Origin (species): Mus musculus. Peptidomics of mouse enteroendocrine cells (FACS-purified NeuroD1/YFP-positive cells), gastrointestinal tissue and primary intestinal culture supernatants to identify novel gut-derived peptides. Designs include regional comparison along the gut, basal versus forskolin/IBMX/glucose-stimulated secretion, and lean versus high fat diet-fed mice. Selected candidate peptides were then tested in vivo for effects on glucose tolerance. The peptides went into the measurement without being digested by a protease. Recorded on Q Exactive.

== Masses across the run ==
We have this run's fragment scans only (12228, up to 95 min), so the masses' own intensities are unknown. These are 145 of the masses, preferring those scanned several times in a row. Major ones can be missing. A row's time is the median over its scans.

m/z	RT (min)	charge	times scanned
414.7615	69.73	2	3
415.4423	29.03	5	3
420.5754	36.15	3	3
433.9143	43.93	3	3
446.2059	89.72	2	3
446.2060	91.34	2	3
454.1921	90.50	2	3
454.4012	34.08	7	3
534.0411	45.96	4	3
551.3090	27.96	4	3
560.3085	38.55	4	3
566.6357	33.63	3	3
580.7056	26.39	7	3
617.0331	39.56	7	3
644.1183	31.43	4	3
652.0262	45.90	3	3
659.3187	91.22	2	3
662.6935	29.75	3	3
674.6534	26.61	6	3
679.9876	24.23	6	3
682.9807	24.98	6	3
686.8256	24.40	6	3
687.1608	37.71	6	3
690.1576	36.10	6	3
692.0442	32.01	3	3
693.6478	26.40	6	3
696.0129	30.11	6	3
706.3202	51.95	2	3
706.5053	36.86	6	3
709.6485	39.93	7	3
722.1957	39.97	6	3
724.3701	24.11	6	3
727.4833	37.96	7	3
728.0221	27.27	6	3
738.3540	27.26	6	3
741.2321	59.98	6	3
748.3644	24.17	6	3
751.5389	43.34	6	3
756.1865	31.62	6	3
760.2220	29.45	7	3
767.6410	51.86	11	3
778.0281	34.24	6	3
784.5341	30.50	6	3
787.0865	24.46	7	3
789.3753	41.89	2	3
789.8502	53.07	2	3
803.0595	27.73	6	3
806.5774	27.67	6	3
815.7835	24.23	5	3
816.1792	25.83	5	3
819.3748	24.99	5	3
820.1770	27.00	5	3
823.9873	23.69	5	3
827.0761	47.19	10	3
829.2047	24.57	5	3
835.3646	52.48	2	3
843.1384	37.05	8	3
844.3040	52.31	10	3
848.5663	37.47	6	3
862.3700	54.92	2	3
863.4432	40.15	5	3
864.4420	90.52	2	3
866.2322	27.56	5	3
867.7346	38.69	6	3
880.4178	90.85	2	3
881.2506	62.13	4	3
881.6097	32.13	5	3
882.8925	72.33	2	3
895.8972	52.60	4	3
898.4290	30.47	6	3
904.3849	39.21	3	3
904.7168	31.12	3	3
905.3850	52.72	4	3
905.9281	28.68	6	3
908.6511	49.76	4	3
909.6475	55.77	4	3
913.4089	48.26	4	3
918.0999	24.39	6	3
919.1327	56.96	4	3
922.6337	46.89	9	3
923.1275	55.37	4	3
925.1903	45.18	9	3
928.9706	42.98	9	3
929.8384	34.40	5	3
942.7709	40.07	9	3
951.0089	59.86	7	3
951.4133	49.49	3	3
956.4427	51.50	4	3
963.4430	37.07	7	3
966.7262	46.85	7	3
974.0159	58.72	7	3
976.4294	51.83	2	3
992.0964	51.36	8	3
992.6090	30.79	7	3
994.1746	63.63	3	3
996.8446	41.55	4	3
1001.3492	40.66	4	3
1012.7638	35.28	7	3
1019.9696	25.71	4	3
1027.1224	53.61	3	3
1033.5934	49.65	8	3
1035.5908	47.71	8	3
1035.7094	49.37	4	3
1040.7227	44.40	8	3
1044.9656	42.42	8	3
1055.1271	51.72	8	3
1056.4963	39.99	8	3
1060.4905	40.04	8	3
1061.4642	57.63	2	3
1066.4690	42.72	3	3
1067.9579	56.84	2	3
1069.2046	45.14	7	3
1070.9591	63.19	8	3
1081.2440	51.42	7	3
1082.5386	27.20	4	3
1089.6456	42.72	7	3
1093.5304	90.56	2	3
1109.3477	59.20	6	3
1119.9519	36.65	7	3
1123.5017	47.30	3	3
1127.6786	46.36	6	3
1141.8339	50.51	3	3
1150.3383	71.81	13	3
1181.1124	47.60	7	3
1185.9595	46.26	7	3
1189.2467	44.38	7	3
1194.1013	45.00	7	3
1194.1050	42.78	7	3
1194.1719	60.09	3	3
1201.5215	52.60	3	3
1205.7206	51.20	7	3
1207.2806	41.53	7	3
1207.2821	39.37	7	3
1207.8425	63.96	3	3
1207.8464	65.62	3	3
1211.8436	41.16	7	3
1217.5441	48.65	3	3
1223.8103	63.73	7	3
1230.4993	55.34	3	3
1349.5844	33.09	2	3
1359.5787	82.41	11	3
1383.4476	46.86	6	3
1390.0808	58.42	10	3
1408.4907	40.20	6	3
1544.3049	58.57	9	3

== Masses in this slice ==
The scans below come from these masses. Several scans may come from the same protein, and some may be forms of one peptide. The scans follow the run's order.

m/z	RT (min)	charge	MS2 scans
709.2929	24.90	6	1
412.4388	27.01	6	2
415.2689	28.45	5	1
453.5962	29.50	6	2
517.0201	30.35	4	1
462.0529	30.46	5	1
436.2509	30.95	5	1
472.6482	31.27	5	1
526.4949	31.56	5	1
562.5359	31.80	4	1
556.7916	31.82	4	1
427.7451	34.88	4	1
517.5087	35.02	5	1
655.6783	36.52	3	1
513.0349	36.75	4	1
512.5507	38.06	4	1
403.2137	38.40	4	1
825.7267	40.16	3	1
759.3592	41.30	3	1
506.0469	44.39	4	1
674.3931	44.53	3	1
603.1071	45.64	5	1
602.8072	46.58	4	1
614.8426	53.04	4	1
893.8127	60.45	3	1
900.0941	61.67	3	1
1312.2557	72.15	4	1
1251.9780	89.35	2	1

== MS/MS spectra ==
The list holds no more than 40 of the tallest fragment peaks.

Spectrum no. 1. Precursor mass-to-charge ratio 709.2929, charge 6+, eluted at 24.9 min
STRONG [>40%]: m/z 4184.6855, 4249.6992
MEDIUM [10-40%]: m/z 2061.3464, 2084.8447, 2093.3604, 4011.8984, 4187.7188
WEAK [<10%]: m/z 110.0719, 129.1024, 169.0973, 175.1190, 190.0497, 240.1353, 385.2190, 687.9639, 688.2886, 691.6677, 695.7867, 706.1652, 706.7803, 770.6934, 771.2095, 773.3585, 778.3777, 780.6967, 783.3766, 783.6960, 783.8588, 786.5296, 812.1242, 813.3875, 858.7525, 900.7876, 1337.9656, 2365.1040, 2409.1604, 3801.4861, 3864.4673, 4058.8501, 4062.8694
Assignments: no ion series assigned
Proposed sequence: no reliable match

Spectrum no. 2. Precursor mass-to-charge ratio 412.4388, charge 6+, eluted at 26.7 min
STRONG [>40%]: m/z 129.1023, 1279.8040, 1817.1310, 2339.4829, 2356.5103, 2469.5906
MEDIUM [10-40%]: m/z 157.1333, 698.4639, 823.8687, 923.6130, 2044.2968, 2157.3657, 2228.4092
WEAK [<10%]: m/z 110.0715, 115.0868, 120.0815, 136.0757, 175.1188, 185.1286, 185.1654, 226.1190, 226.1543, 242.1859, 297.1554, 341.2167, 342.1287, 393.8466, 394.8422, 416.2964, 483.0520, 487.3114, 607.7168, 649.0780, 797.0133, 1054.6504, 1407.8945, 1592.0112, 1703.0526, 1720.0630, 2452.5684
Assignments: internal-AL-CO = 157.1333 | y1 = 175.1188 | internal-AL = 185.1286 | internal-PQ = 226.1190 | internal-KP = 226.1543 | b2 = 242.1859 | internal-PQA = 297.1554 | y3 = 416.2964 | y17^3+ = 649.0780 | y6 = 698.4639 | p^3+ = 823.8687 | y8 = 923.6130 | y9 = 1054.6504 | y11 = 1279.8040 | y12 = 1407.8945 | y14 = 1592.0112 | y15-NH3 = 1703.0526 | y15 = 1720.0630 | y16 = 1817.1310 | y18 = 2044.2968 | y19 = 2157.3657 | y20 = 2228.4092 | y21-NH3 = 2339.4829 | y21 = 2356.5103 | p = 2469.5906
Proposed sequence: IKALVKPQAIKPKMPKGPKLKR - 0.99
Protein: Large ribosomal subunit protein eL29 (Rpl29, P47915)

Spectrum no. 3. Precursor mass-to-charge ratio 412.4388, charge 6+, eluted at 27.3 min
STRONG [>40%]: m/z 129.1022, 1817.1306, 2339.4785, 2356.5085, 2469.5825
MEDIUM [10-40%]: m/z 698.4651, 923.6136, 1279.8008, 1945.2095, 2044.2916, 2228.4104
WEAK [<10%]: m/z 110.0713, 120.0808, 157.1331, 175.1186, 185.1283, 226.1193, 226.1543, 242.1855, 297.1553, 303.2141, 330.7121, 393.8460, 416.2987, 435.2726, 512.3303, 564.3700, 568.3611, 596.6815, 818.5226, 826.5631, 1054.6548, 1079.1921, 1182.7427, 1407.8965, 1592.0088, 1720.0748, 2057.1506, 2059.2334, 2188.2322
Same precursor as scan 2. Recurring here: scan 2's y11, y12, y14, y15, y16, y18, y20 and y21.
Assignments: internal-AL-CO = 157.1331 | y1 = 175.1186 | internal-AL = 185.1283 | internal-PQ = 226.1193 | internal-KP = 226.1543 | b2 = 242.1855 | internal-PQA = 297.1553 | y2 = 303.2141 | y3 = 416.2987 | y6 = 698.4651 | y7 = 826.5631 | y8 = 923.6136 | y9 = 1054.6548 | y19^2+ = 1079.1921 | y10 = 1182.7427 | y11 = 1279.8008 | y12 = 1407.8965 | y14 = 1592.0088 | y15 = 1720.0748 | y16 = 1817.1306 | y17 = 1945.2095 | y18 = 2044.2916 | y20 = 2228.4104 | y21-NH3 = 2339.4785 | y21 = 2356.5085 | p = 2469.5825
Proposed sequence: IKALVKPQAIKPKMPKGPKLKR - 0.99
Protein: Large ribosomal subunit protein eL29 (Rpl29, P47915)

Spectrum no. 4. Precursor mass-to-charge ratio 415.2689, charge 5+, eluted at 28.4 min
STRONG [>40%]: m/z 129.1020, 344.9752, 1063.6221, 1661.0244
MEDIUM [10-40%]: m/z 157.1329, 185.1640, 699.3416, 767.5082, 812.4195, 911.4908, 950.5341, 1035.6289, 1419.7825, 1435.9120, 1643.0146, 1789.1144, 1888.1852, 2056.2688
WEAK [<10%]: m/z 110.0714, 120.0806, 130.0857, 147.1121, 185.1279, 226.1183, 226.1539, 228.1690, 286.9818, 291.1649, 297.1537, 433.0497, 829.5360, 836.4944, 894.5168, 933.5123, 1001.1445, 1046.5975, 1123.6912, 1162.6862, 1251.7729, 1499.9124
Assignments: y1-H2O = 129.1020 | y1-NH3 = 130.0857 | y1 = 147.1121 | a2 = 157.1329 | b2 = 185.1279 | internal-PQA = 297.1537 | y7 = 767.5082 | y18^2+ = 1001.1445 | y10 = 1123.6912 | y13 = 1435.9120 | y15 = 1661.0244 | y16 = 1789.1144 | y17 = 1888.1852
Proposed sequence: ALVKPQAIKPKMPKGPKLK - 0.99
Protein: Large ribosomal subunit protein eL29 (Rpl29, P47915)

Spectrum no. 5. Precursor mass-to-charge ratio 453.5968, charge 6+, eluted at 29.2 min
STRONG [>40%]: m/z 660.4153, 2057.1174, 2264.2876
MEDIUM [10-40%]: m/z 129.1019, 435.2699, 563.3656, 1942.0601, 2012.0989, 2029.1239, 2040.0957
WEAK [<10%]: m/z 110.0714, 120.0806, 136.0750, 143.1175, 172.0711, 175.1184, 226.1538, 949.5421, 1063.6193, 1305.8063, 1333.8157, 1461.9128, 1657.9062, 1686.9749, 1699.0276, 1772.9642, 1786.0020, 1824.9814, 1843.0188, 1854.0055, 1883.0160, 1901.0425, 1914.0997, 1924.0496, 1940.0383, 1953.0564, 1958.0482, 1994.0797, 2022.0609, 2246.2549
Assignments: immonium F = 120.0806 | immonium Y = 136.0750 | b2 = 172.0711 | y1 = 175.1184 | internal-KP = 226.1538 | y3 = 435.2699 | y4 = 563.3656 | y5 = 660.4153 | b14 = 1657.9062 | b15 = 1786.0020 | b16 = 1843.0188 | a18 = 2029.1239 | b18-NH3 = 2040.0957 | b18 = 2057.1174
Proposed sequence: NGIKKPRSQRYESLKGVDPKFLR - 0.90
Protein: Large ribosomal subunit protein eL29 (Rpl29, P47915)

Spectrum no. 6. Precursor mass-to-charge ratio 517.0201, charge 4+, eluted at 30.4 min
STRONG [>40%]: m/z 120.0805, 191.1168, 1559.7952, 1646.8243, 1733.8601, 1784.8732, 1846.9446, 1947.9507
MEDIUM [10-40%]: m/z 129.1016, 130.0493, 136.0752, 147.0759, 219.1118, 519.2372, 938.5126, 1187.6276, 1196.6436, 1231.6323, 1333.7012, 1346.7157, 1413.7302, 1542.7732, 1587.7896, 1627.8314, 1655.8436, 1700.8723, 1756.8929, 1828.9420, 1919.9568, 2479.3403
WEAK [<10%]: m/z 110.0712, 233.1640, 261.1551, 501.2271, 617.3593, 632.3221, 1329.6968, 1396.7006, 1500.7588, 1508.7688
Assignments: immonium H = 110.0712 | immonium F = 120.0805 | y1-NH3 = 130.0493 | y1 = 147.0759 | a2 = 191.1168 | b2 = 219.1118 | y11 = 1196.6436 | y12 = 1333.7012 | y14-NH3 = 1542.7732 | y14 = 1559.7952 | y15 = 1646.8243 | b16 = 1733.8601 | y17-H2O = 1828.9420 | y17 = 1846.9446
Proposed sequence: AFLSSPEHVNRPINGNGKQ - 0.90
Protein: Glutathione S-transferase P 2 (Gstp2, P46425) (or a close relative)

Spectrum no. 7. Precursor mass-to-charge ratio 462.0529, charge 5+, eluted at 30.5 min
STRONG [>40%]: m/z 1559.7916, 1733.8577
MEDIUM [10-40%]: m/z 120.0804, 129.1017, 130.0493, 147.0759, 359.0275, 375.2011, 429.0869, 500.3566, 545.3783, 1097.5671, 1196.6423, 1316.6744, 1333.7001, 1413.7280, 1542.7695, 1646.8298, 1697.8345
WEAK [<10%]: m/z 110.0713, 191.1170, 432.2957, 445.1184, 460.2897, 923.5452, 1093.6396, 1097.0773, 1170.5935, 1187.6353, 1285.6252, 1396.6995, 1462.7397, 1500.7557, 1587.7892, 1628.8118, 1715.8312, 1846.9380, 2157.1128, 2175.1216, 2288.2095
Against scan 6, this peptide measures about 241.18 Da heavier. Recurring here: that scan's y1, y11, y12, y14, y15 and y17. Shifted by that mass: scan 6's b2 to 460.2897 (b4 here).
Assignments: immonium H = 110.0713 | immonium F = 120.0804 | y1-NH3 = 130.0493 | y1 = 147.0759 | a4 = 432.2957 | b4 = 460.2897 | y20^2+ = 1097.0773 | y10 = 1097.5671 | y11 = 1196.6423 | y12-NH3 = 1316.6744 | y12 = 1333.7001 | y13 = 1462.7397 | y14-NH3 = 1542.7695 | y14 = 1559.7916 | y15-H2O = 1628.8118 | y15 = 1646.8298 | y16-H2O = 1715.8312 | y16 = 1733.8577 | y17 = 1846.9380 | y20-H2O = 2175.1216
Proposed sequence: IKAFLSSPEHVNRPINGNGKQ - 0.99
Protein: Glutathione S-transferase P 2 (Gstp2, P46425) (or a close relative)

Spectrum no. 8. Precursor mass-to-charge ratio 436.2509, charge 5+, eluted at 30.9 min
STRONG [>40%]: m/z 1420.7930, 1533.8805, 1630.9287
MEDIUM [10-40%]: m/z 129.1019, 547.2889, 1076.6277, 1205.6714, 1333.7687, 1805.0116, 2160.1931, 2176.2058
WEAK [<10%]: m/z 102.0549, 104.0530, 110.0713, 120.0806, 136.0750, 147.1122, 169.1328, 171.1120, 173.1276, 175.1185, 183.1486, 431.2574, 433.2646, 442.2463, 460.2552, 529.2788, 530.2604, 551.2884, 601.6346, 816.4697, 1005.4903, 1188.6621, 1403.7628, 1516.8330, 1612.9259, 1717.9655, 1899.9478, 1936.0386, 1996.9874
Assignments: immonium E = 102.0549 | immonium M = 104.0530 | immonium Y = 136.0750 | y1 = 175.1185 | b4-H2O = 442.2463 | b4 = 460.2552 | b5-H2O = 529.2788 | b5-NH3 = 530.2604 | b5 = 547.2889 | y4 = 551.2884 | y8 = 1076.6277 | y9 = 1205.6714 | y10 = 1333.7687 | y11-NH3 = 1403.7628 | y11 = 1420.7930 | y12 = 1533.8805 | y13-H2O = 1612.9259 | y13 = 1630.9287 | y14 = 1717.9655 | y15 = 1805.0116 | y16 = 1936.0386
Proposed sequence: KIMSSPLSKELRQKYNVR - 0.99
Protein: Large ribosomal subunit protein uL24 (Rpl26, P61255)

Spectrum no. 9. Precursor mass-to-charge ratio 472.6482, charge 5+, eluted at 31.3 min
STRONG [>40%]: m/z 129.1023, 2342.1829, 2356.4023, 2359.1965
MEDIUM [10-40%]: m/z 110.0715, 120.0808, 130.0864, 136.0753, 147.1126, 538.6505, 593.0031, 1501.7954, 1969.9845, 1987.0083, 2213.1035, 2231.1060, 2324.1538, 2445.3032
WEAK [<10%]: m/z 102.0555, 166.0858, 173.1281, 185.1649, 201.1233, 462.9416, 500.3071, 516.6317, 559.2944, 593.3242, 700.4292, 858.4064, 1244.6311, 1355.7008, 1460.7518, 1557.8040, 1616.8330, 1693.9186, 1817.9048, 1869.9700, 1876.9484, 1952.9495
Assignments: immonium E = 102.0555 | immonium F = 120.0808 | y1-H2O = 129.1023 | y1-NH3 = 130.0864 | y1 = 147.1126 | b7 = 858.4064 | y13 = 1501.7954 | y14 = 1616.8330 | y16 = 1817.9048 | b17-NH3 = 1969.9845 | b17 = 1987.0083 | b19 = 2213.1035 | y19 = 2231.1060 | p = 2359.1965
Proposed sequence: KREQSNDIARGFERGLEPEK - 0.90
Protein: Chromobox protein homolog 5 (Cbx5, Q61686)

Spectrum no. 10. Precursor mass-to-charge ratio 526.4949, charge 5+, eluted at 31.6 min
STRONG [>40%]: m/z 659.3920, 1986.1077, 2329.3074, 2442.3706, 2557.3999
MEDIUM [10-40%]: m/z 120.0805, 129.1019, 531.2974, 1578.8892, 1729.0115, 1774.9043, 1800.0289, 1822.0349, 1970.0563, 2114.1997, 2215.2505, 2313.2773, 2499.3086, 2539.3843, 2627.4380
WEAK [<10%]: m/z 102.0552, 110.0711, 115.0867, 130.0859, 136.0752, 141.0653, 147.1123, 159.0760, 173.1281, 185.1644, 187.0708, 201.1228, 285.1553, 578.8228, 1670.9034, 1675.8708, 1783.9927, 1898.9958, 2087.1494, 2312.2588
Assignments: immonium E = 102.0552 | y1-H2O = 129.1019 | y1-NH3 = 130.0859 | y1 = 147.1123 | a2 = 159.0760 | b2 = 187.0708 | y5 = 659.3920 | y15 = 1800.0289 | b17 = 1970.0563 | y16 = 1986.1077 | y17 = 2114.1997 | y18 = 2215.2505 | y19-NH3 = 2312.2588 | y19 = 2329.3074 | y20 = 2442.3706 | y21-H2O = 2539.3843 | y21 = 2557.3999
Proposed sequence: ADINTKWAATRWAKKIDARERK - 0.90
Protein: Large ribosomal subunit protein eL14 (Rpl14, Q9CR57)

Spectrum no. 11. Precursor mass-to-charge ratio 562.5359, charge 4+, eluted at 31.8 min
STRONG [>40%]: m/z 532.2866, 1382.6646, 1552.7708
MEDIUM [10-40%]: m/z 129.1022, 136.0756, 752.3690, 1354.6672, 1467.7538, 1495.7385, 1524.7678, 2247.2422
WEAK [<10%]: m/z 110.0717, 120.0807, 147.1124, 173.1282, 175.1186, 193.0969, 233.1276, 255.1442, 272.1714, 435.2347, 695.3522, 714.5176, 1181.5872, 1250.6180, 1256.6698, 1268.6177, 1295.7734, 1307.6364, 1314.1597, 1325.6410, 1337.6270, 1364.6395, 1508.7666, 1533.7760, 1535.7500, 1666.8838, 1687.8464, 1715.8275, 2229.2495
Assignments: no ion series assigned
Proposed sequence: unidentified

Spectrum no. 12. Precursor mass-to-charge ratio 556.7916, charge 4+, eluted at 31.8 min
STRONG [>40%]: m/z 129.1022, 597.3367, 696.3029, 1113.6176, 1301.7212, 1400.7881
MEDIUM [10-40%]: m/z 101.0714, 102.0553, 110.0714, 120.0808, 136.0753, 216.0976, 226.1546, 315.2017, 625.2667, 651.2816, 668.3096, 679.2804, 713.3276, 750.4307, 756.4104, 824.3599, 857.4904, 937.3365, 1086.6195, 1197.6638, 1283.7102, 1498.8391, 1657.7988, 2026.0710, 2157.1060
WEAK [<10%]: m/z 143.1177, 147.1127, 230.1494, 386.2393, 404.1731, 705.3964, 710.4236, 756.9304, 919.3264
Assignments: immonium Q = 101.0714 | immonium H = 110.0714 | immonium F = 120.0808 | b2 = 216.0976 | internal-PK = 226.1546 | internal-TK = 230.1494 | y3 = 315.2017 | y4 = 386.2393 | b8-NH3^2+ = 404.1731 | y6 = 597.3367 | b6 = 625.2667 | a7 = 668.3096 | b7-NH3 = 679.2804 | b7 = 696.3029 | y7 = 710.4236 | y14-NH3^2+ = 756.4104 | b8 = 824.3599 | y8 = 857.4904 | y10 = 1086.6195 | y11-NH3 = 1197.6638 | y12-H2O = 1283.7102 | y12 = 1301.7212 | y13 = 1400.7881
Proposed sequence: SQHTGNAQVSQTKFLPNAPKA - 0.99
Protein: ATP-dependent RNA helicase DDX1 (Ddx1, Q91VR5)

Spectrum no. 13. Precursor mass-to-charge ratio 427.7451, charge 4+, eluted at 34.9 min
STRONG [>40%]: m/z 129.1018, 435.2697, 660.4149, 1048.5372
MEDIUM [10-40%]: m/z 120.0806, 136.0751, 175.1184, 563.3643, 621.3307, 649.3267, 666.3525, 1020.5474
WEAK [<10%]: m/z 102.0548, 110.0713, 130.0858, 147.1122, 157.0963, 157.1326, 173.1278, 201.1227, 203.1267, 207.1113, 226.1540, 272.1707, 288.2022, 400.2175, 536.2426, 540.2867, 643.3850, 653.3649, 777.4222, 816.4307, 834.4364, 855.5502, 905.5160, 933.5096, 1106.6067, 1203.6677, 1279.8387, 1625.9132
Relative to scan 5, this peptide measures about 1008.59 Da lighter. Shared peaks include that scan's y1, y3, y4 and y5. Shifted by that mass: scan 5's b14 to 649.3267 (b5 here), b15 to 777.4222 (b6 here), b16 to 834.4364 (b7 here), b18 to 1048.5372 (b9 here).
Assignments: immonium E = 102.0548 | immonium F = 120.0806 | internal-GV-CO = 129.1018 | immonium Y = 136.0751 | internal-GV = 157.0963 | internal-SL-CO = 173.1278 | y1 = 175.1184 | internal-SL = 201.1227 | internal-PK = 226.1540 | y2 = 288.2022 | internal-KGVD = 400.2175 | y3 = 435.2697 | b4 = 536.2426 | y4 = 563.3643 | a5 = 621.3307 | y5-NH3 = 643.3850 | b5 = 649.3267 | y5 = 660.4149 | b6 = 777.4222 | b7-H2O = 816.4307 | b7 = 834.4364 | a8 = 905.5160 | b8 = 933.5096 | a9 = 1020.5474 | b9 = 1048.5372
Proposed sequence: RYESLKGVDPKFLR - 0.99
Protein: Large ribosomal subunit protein eL29 (Rpl29, P47915)

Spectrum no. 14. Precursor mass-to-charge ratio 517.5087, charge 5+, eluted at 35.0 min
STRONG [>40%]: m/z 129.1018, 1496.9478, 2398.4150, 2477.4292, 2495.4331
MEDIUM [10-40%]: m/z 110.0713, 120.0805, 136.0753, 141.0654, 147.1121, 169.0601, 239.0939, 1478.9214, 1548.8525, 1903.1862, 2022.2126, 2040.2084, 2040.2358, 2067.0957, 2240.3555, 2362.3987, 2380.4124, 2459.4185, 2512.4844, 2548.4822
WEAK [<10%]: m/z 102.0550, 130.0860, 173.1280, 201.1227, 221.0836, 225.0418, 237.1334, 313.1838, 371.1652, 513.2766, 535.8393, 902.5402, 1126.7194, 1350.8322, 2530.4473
Assignments: immonium H = 110.0713 | y1-H2O = 129.1018 | y1-NH3 = 130.0860 | y1 = 147.1121 | b2-NH3 = 169.0601 | internal-TV-CO = 173.1280 | internal-TV = 201.1227 | internal-VH = 237.1334 | internal-PSK = 313.1838 | y13-H2O = 1478.9214 | y13 = 1496.9478 | y17 = 1903.1862 | y18-H2O = 2022.2126 | y18 = 2040.2358 | y20 = 2240.3555 | y22-H2O = 2380.4124 | y22 = 2398.4150 | y23-NH3 = 2495.4331 | y23 = 2512.4844
Proposed sequence: ANGTTVHVGIHPSKVVITRLKLDK - 0.90
Protein: Large ribosomal subunit protein uL24 (Rpl26, P61255)

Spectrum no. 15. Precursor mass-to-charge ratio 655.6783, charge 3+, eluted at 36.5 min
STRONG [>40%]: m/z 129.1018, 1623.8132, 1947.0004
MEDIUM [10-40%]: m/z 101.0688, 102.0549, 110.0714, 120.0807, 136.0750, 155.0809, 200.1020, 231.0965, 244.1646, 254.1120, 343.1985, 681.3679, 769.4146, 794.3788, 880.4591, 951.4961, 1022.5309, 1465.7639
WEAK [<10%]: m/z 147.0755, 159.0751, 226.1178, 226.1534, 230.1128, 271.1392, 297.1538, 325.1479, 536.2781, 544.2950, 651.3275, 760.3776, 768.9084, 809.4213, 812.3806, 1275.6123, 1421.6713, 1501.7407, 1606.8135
Assignments: immonium H = 110.0714 | y1-H2O = 129.1018 | b2 = 200.1020 | y2-H2O = 226.1534 | internal-AAS = 230.1128 | y2 = 244.1646 | b3-NH3 = 254.1120 | b3 = 271.1392 | b4-NH3 = 325.1479 | internal-QTI = 343.1985 | y7 = 681.3679 | y16^2+ = 768.9084 | y8 = 809.4213 | b9-H2O = 812.3806 | y9 = 880.4591 | y10 = 951.4961 | y11 = 1022.5309 | y15 = 1465.7639 | y17-NH3 = 1606.8135
Proposed sequence: QAAASATQTIAAAQHAASAPK - 0.99
Protein: Talin-1 (Tln1, P26039)

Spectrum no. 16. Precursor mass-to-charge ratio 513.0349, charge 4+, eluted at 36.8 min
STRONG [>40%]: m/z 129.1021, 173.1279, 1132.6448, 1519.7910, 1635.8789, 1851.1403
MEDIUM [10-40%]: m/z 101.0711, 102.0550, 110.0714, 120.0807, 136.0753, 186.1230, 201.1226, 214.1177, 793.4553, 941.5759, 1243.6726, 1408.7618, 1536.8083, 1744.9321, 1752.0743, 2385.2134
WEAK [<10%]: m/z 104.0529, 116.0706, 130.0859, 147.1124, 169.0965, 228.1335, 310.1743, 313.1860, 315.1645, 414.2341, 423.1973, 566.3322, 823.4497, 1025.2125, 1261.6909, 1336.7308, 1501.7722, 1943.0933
Assignments: immonium Q = 101.0711 | immonium E = 102.0550 | immonium F = 120.0807 | y1-H2O = 129.1021 | y1-NH3 = 130.0859 | immonium Y = 136.0753 | y1 = 147.1124 | a2 = 173.1279 | internal-KG = 186.1230 | b2 = 201.1226 | internal-VN = 214.1177 | internal-VQ = 228.1335 | y2 = 310.1743 | internal-VNV = 313.1860 | b3 = 315.1645 | b4 = 414.2341 | y5 = 566.3322 | y8 = 793.4553 | y11 = 1132.6448 | y12-H2O = 1243.6726 | y12 = 1261.6909 | y13 = 1408.7618 | y14-NH3 = 1519.7910 | y14 = 1536.8083 | y15 = 1635.8789
Proposed sequence: TVNVVQFEPNKGAVGKAYK - 0.99
Protein: Glycine--tRNA ligase (Gars1, Q9CZD3)

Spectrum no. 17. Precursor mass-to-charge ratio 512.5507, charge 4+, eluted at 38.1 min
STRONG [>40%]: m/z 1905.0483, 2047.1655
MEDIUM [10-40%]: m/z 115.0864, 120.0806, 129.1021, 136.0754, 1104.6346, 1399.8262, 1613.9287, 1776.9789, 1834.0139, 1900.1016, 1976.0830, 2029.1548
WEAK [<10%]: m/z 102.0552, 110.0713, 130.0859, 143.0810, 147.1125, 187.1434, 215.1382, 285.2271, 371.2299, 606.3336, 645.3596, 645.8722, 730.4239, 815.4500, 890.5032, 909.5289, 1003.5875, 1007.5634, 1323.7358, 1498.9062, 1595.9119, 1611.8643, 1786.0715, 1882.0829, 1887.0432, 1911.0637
Assignments: immonium F = 120.0806 | y1-H2O = 129.1021 | y1-NH3 = 130.0859 | y1 = 147.1125 | b7 = 815.4500 | y8 = 890.5032 | y9 = 1003.5875 | y10 = 1104.6346 | y16 = 1786.0715 | y17-H2O = 1882.0829 | y17 = 1900.1016 | p = 2047.1655
Proposed sequence: FNIRNIGKTLVTRTQGTK - 0.90
Protein: Small ribosomal subunit protein eS1 (Rps3a, P97351)

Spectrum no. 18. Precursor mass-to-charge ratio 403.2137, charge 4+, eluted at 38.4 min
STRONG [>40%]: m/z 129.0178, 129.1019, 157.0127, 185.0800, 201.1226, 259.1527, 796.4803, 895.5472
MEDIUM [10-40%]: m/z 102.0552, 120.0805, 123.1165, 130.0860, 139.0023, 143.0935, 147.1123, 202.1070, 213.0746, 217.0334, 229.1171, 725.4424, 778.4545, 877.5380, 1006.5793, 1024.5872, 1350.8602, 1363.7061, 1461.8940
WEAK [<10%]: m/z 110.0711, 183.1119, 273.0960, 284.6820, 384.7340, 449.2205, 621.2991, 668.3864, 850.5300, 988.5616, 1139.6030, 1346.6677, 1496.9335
Assignments: immonium E = 102.0552 | immonium F = 120.0805 | y1-H2O = 129.1019 | y1-NH3 = 130.0860 | y1 = 147.1123 | a2 = 201.1226 | b2 = 229.1171 | y5 = 725.4424 | y6 = 796.4803 | y7 = 895.5472 | y8-H2O = 1006.5793 | y8 = 1024.5872 | y11-H2O = 1363.7061
Proposed sequence: DLQNDEVAFRKFK - 0.99
Protein: Small ribosomal subunit protein eS1 (Rps3a, P97351)

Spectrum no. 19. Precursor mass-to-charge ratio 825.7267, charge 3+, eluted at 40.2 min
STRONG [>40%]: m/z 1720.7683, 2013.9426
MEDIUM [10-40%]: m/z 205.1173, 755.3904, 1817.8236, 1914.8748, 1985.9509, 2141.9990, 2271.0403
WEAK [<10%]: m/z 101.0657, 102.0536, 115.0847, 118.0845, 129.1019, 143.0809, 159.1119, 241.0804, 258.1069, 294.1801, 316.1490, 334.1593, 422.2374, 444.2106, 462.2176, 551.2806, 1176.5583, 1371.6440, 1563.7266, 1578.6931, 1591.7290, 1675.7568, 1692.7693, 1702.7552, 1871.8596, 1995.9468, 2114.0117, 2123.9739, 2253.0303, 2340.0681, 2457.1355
Assignments: immonium E = 102.0536 | a2 = 115.0847 | y1 = 118.0845 | b2 = 143.0809 | y2 = 205.1173 | internal-QE = 258.1069 | internal-PPV = 294.1801 | y3-H2O = 316.1490 | y3 = 334.1593 | internal-PPVQ = 422.2374 | y4-H2O = 444.2106 | y4 = 462.2176 | internal-PPVQE = 551.2806 | y7 = 755.3904 | b14 = 1371.6440 | a16 = 1563.7266 | b16 = 1591.7290 | a17 = 1692.7693 | b17-H2O = 1702.7552 | b17 = 1720.7683 | b18 = 1817.8236 | b19 = 1914.8748 | a20 = 1985.9509 | b20-H2O = 1995.9468 | b20 = 2013.9426 | a21 = 2114.0117 | b21-H2O = 2123.9739 | b21 = 2141.9990 | b22-H2O = 2253.0303 | b22 = 2271.0403 | b23-H2O = 2340.0681
Proposed sequence: AAGDETGAKVERADGYEPPVQESV - 0.90
Protein: Small ribosomal subunit protein eS1 (Rps3a, P97351)

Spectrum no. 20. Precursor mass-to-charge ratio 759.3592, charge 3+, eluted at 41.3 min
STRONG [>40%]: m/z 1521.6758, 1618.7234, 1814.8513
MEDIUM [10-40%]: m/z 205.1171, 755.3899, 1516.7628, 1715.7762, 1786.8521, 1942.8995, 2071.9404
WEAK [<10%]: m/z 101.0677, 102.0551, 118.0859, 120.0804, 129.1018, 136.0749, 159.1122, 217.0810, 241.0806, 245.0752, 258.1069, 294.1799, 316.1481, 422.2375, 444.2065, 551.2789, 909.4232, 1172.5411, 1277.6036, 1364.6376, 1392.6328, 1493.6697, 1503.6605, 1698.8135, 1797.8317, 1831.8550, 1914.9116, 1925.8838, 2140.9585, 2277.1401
Compared with scan 19, the neutral mass is about 199.10 Da lighter. The peaks in common include scan 19's y1, y2 and y7. Moved by the same mass: scan 19's b14 to 1172.5411 (b11 here), b16 to 1392.6328 (b13 here), b17 to 1521.6758 (b14 here), b18 to 1618.7234 (b15 here), b19 to 1715.7762 (b16 here).
Assignments: immonium E = 102.0551 | y1 = 118.0859 | immonium Y = 136.0749 | y2 = 205.1171 | a2 = 217.0810 | b2 = 245.0752 | internal-QE = 258.1069 | internal-PPV = 294.1799 | y3-H2O = 316.1481 | internal-PPVQ = 422.2375 | y4-H2O = 444.2065 | internal-PPVQE = 551.2789 | y7 = 755.3899 | b11 = 1172.5411 | a13 = 1364.6376 | b13 = 1392.6328 | a14 = 1493.6697 | b14-H2O = 1503.6605 | b14 = 1521.6758 | b15 = 1618.7234 | b16 = 1715.7762 | a17 = 1786.8521 | b17-NH3 = 1797.8317 | b17 = 1814.8513 | a18 = 1914.9116 | b18-NH3 = 1925.8838 | b18 = 1942.8995 | b19 = 2071.9404 | b20-H2O = 2140.9585
Proposed sequence: DETGAKVERADGYEPPVQESV - 0.99
Protein: Small ribosomal subunit protein eS1 (Rps3a, P97351)

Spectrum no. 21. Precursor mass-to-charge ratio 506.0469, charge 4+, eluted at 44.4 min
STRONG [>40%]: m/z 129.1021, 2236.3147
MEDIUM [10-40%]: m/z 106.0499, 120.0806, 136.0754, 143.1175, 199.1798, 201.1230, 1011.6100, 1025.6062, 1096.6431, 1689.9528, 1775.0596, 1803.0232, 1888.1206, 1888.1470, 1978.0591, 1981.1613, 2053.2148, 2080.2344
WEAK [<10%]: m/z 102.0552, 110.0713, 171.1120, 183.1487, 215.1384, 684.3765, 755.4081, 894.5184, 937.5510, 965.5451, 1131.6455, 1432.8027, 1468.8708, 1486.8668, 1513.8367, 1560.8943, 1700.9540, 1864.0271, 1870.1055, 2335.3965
Assignments: immonium E = 102.0552 | y1 = 106.0499 | immonium F = 120.0806 | y2-H2O = 201.1230 | b2 = 215.1384 | b9 = 1131.6455 | b12 = 1432.8027 | b13 = 1560.8943 | b14 = 1689.9528 | b15 = 1803.0232
Proposed sequence: LTERKDFIKTTVKELIS - 0.90
Protein: Protein DEK (Dek, Q7TNV0)

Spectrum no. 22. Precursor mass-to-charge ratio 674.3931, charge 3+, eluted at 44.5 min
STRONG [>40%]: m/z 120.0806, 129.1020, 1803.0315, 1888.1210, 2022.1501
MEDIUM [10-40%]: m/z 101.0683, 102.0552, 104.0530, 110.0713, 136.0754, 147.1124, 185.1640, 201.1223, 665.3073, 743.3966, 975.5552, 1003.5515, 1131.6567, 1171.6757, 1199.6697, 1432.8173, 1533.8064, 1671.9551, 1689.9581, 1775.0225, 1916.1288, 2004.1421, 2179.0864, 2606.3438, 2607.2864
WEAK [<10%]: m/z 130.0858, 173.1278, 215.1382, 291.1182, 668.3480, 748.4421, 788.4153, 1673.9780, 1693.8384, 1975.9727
Same neutral mass as scan 21, in a different charge state and at about the same time. The peaks in common include scan 21's b2, b9, b12, b14 and b15.
Assignments: immonium E = 102.0552 | immonium F = 120.0806 | y2-H2O = 201.1223 | b2 = 215.1382 | b6 = 743.3966 | a8 = 975.5552 | b8 = 1003.5515 | b9 = 1131.6567 | b12 = 1432.8173 | b14-H2O = 1671.9551 | b14 = 1689.9581 | b15 = 1803.0315 | a16 = 1888.1210 | b16 = 1916.1288
Proposed sequence: LTERKDFIKTTVKELIS - 0.99
Protein: Protein DEK (Dek, Q7TNV0)

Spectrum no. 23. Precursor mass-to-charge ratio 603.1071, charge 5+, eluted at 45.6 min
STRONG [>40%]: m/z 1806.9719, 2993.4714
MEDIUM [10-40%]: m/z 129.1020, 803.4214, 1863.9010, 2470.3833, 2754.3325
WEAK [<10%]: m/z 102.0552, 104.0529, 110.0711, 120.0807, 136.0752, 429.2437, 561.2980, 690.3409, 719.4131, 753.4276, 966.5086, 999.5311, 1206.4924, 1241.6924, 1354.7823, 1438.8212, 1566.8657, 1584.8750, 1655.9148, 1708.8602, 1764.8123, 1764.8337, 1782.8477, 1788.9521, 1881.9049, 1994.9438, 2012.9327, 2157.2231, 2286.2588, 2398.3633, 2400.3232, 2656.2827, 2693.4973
Assignments: a1 = 102.0552 | immonium M = 104.0529 | immonium H = 110.0711 | immonium Y = 136.0752 | y4 = 561.2980 | y5 = 690.3409 | y6 = 803.4214 | y8 = 999.5311 | b14-H2O = 1764.8337 | b14 = 1782.8477 | b15-H2O = 1863.9010 | b15 = 1881.9049 | b16-H2O = 1994.9438 | b16 = 2012.9327 | y22 = 2754.3325
Proposed sequence: EKVWAHYEERPVEEVMPVLEEKER - 0.90
Protein: Staphylococcal nuclease domain-containing protein 1 (Snd1, Q78PY7)

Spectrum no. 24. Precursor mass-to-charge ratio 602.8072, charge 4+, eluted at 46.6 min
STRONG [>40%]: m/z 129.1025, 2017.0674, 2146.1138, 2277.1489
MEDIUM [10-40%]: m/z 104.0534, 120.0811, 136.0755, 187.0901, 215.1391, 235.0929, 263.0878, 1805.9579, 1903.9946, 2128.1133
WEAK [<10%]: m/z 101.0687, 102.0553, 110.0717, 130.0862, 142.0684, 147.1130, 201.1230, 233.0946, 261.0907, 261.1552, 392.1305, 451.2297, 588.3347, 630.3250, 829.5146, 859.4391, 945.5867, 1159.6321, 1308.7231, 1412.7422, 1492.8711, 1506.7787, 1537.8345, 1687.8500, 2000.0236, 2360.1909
Assignments: immonium E = 102.0553 | immonium M = 104.0534 | y1-H2O = 129.1025 | y1-NH3 = 130.0862 | y1 = 147.1130 | internal-MT = 233.0946 | a2 = 235.0929 | internal-ME = 261.0907 | y2 = 261.1552 | b2 = 263.0878 | b3 = 392.1305 | y5 = 588.3347 | y7 = 829.5146 | y10 = 1159.6321 | y16 = 1903.9946 | y17 = 2017.0674 | y18-H2O = 2128.1133 | y18 = 2146.1138 | y19 = 2277.1489
Proposed sequence: MMEIMTREVQTNDLKEVVNK - 0.90
Protein: Small ribosomal subunit protein eS1 (Rps3a, P97351)

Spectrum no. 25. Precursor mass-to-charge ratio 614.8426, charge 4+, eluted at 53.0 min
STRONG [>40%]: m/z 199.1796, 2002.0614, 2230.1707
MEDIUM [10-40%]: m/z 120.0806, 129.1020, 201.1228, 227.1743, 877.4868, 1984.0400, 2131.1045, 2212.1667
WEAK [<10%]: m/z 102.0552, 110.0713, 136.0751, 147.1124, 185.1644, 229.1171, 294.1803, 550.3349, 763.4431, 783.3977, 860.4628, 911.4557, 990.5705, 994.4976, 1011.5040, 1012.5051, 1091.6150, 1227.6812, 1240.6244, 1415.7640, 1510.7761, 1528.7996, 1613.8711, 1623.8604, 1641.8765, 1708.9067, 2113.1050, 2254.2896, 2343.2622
Assignments: immonium E = 102.0552 | immonium F = 120.0806 | y1-H2O = 129.1020 | y1 = 147.1124 | a2 = 199.1796 | internal-VE-CO = 201.1228 | b2 = 227.1743 | internal-VE = 229.1171 | y2 = 294.1803 | y4 = 550.3349 | y6 = 763.4431 | y7-NH3 = 860.4628 | y7 = 877.4868 | y8 = 990.5705 | y9 = 1091.6150 | y17-H2O = 1984.0400 | y17 = 2002.0614 | y18-H2O = 2113.1050 | y18 = 2131.1045 | y19-H2O = 2212.1667 | y19 = 2230.1707 | y20 = 2343.2622
Proposed sequence: LIVEPSRELAEQTLNNVKQFK - 0.99
Protein: ATP-dependent RNA helicase DDX1 (Ddx1, Q91VR5)

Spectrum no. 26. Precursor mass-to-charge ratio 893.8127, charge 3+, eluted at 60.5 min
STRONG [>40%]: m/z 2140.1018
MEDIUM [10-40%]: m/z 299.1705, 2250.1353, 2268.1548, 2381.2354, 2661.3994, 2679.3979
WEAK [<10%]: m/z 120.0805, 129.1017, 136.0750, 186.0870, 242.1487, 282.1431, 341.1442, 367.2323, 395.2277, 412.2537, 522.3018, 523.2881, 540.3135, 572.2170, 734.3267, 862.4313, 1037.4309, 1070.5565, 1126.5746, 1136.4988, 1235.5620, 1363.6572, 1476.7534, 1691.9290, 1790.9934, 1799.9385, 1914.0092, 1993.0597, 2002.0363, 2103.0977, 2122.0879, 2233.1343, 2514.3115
Assignments: b2 = 186.0870 | internal-LQ = 242.1487 | b3-NH3 = 282.1431 | b3 = 299.1705 | internal-PEN = 341.1442 | b4-NH3 = 395.2277 | b4 = 412.2537 | b5-H2O = 522.3018 | b5-NH3 = 523.2881 | b5 = 540.3135 | b8-H2O = 862.4313 | y9 = 1037.4309 | y19^2+ = 1070.5565 | y10 = 1136.4988 | y11 = 1235.5620 | y12 = 1363.6572 | y13 = 1476.7534 | y17 = 1914.0092 | y19-H2O = 2122.0879 | y19 = 2140.1018 | y20-H2O = 2250.1353 | y20 = 2268.1548 | y21 = 2381.2354 | b23-H2O = 2514.3115 | p = 2679.3979
Proposed sequence: QGLLQPENPLLLKVVSRDETVSDE - 0.90
Protein: Cytochrome P450 3A13 (Cyp3a13, Q64464)

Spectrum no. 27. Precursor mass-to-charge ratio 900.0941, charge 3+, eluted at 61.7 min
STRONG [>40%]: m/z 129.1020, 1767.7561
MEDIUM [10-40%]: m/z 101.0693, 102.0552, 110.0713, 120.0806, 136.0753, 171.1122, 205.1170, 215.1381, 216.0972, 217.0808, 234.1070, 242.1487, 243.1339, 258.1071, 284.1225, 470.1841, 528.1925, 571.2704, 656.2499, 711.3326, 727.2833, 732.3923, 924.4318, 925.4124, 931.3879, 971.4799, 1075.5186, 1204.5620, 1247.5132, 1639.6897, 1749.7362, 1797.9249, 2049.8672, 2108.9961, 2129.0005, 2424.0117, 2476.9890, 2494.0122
Assignments: immonium Q = 101.0693 | immonium E = 102.0552 | a2 = 215.1381 | y2-H2O = 216.0972 | y2-NH3 = 217.0808 | y2 = 234.1070 | b2 = 243.1339 | internal-EGA = 258.1071 | internal-PEG = 284.1225 | internal-PEGAD = 470.1841 | b5 = 571.2704 | y6 = 732.3923 | b9 = 925.4124 | y9 = 1075.5186 | y10 = 1204.5620
Proposed sequence: LEEQAPEGADIQNVEDEVKEQIQS - 0.90
Protein: Aspartyl/asparaginyl beta-hydroxylase (Asph, Q8BSY0)

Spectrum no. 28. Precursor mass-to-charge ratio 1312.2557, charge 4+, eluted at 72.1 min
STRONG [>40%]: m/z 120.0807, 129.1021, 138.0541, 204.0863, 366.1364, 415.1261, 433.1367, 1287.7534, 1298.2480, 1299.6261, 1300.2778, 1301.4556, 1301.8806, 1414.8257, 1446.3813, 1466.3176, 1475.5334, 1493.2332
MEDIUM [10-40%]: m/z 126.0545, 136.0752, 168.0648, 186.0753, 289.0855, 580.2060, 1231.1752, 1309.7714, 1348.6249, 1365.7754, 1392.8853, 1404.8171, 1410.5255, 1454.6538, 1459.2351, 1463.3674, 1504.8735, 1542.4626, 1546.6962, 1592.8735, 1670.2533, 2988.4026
Assignments: no ion series assigned
Proposed sequence: unknown

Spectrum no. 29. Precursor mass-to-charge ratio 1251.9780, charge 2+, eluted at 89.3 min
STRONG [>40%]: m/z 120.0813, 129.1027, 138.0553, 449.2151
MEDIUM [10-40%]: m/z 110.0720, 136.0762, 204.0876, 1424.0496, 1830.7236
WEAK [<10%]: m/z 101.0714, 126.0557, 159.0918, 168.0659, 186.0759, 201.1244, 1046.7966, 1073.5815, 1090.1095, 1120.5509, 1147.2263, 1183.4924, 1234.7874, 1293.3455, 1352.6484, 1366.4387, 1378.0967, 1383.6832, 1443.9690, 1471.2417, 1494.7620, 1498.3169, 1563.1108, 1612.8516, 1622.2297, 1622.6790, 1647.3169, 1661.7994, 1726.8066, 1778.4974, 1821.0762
Assignments: no ion series assigned
Proposed sequence: no reliable match

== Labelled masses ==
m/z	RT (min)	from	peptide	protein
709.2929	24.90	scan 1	unknown	-
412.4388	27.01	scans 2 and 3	IKALVKPQAIKPKMPKGPKLKR	Rpl29
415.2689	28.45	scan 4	ALVKPQAIKPKMPKGPKLK	Rpl29
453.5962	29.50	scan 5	NGIKKPRSQRYESLKGVDPKFLR	Rpl29
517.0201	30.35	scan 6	AFLSSPEHVNRPINGNGKQ	Gstp2 (or a close relative)
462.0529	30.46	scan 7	IKAFLSSPEHVNRPINGNGKQ	Gstp2 (or a close relative)
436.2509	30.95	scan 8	KIMSSPLSKELRQKYNVR	Rpl26
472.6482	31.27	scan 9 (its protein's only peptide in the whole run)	KREQSNDIARGFERGLEPEK	Cbx5 (rests on one peptide)
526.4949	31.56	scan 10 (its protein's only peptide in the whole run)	ADINTKWAATRWAKKIDARERK	Rpl14 (rests on one peptide)
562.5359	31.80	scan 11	unknown	-
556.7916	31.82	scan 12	SQHTGNAQVSQTKFLPNAPKA	Ddx1
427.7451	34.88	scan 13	RYESLKGVDPKFLR	Rpl29
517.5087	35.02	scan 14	ANGTTVHVGIHPSKVVITRLKLDK	Rpl26
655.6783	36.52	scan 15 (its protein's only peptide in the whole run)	QAAASATQTIAAAQHAASAPK	Tln1 (rests on one peptide)
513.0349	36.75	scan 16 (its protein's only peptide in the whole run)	TVNVVQFEPNKGAVGKAYK	Gars1 (rests on one peptide)
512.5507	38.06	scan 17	FNIRNIGKTLVTRTQGTK	Rps3a
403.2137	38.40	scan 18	DLQNDEVAFRKFK	Rps3a
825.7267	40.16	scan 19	AAGDETGAKVERADGYEPPVQESV	Rps3a
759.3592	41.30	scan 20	DETGAKVERADGYEPPVQESV	Rps3a
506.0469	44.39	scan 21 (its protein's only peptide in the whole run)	LTERKDFIKTTVKELIS	Dek (rests on one peptide)
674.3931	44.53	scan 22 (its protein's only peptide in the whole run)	LTERKDFIKTTVKELIS	Dek (rests on one peptide)
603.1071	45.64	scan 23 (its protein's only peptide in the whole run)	EKVWAHYEERPVEEVMPVLEEKER	Snd1 (rests on one peptide)
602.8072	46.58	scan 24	MMEIMTREVQTNDLKEVVNK	Rps3a
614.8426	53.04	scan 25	LIVEPSRELAEQTLNNVKQFK	Ddx1
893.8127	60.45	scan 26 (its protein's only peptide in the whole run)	QGLLQPENPLLLKVVSRDETVSDE	Cyp3a13 (rests on one peptide)
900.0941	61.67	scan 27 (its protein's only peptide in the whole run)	LEEQAPEGADIQNVEDEVKEQIQS	Asph (rests on one peptide)
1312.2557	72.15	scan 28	unknown	-
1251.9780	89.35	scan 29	unknown	-

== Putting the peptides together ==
- Scans 2, 3, 4, 5 and 13: 4 peptides of Large ribosomal subunit protein eL29 (Rpl29, P47915). These scans cover residues 19-41 and 72-93 of its 160 residues.
- Scans 6 and 7: 2 peptides of Glutathione S-transferase P 2 (Gstp2, P46425). These scans cover residues 190-210 of its 210 residues. Each could also come from a close relative.
- Scans 8 and 14: 2 peptides of Large ribosomal subunit protein uL24 (Rpl26, P61255). These scans cover residues 28-45 and 90-113 of its 145 residues.
- Scans 12 and 25: 2 peptides of ATP-dependent RNA helicase DDX1 (Ddx1, Q91VR5). These scans cover residues 269-310 of its 740 residues.
- Scans 17, 18, 19, 20 and 24: 5 peptides of Small ribosomal subunit protein eS1 (Rps3a, P97351). These scans cover residues 39-56, 73-85, 168-187 and 241-264 of its 264 residues.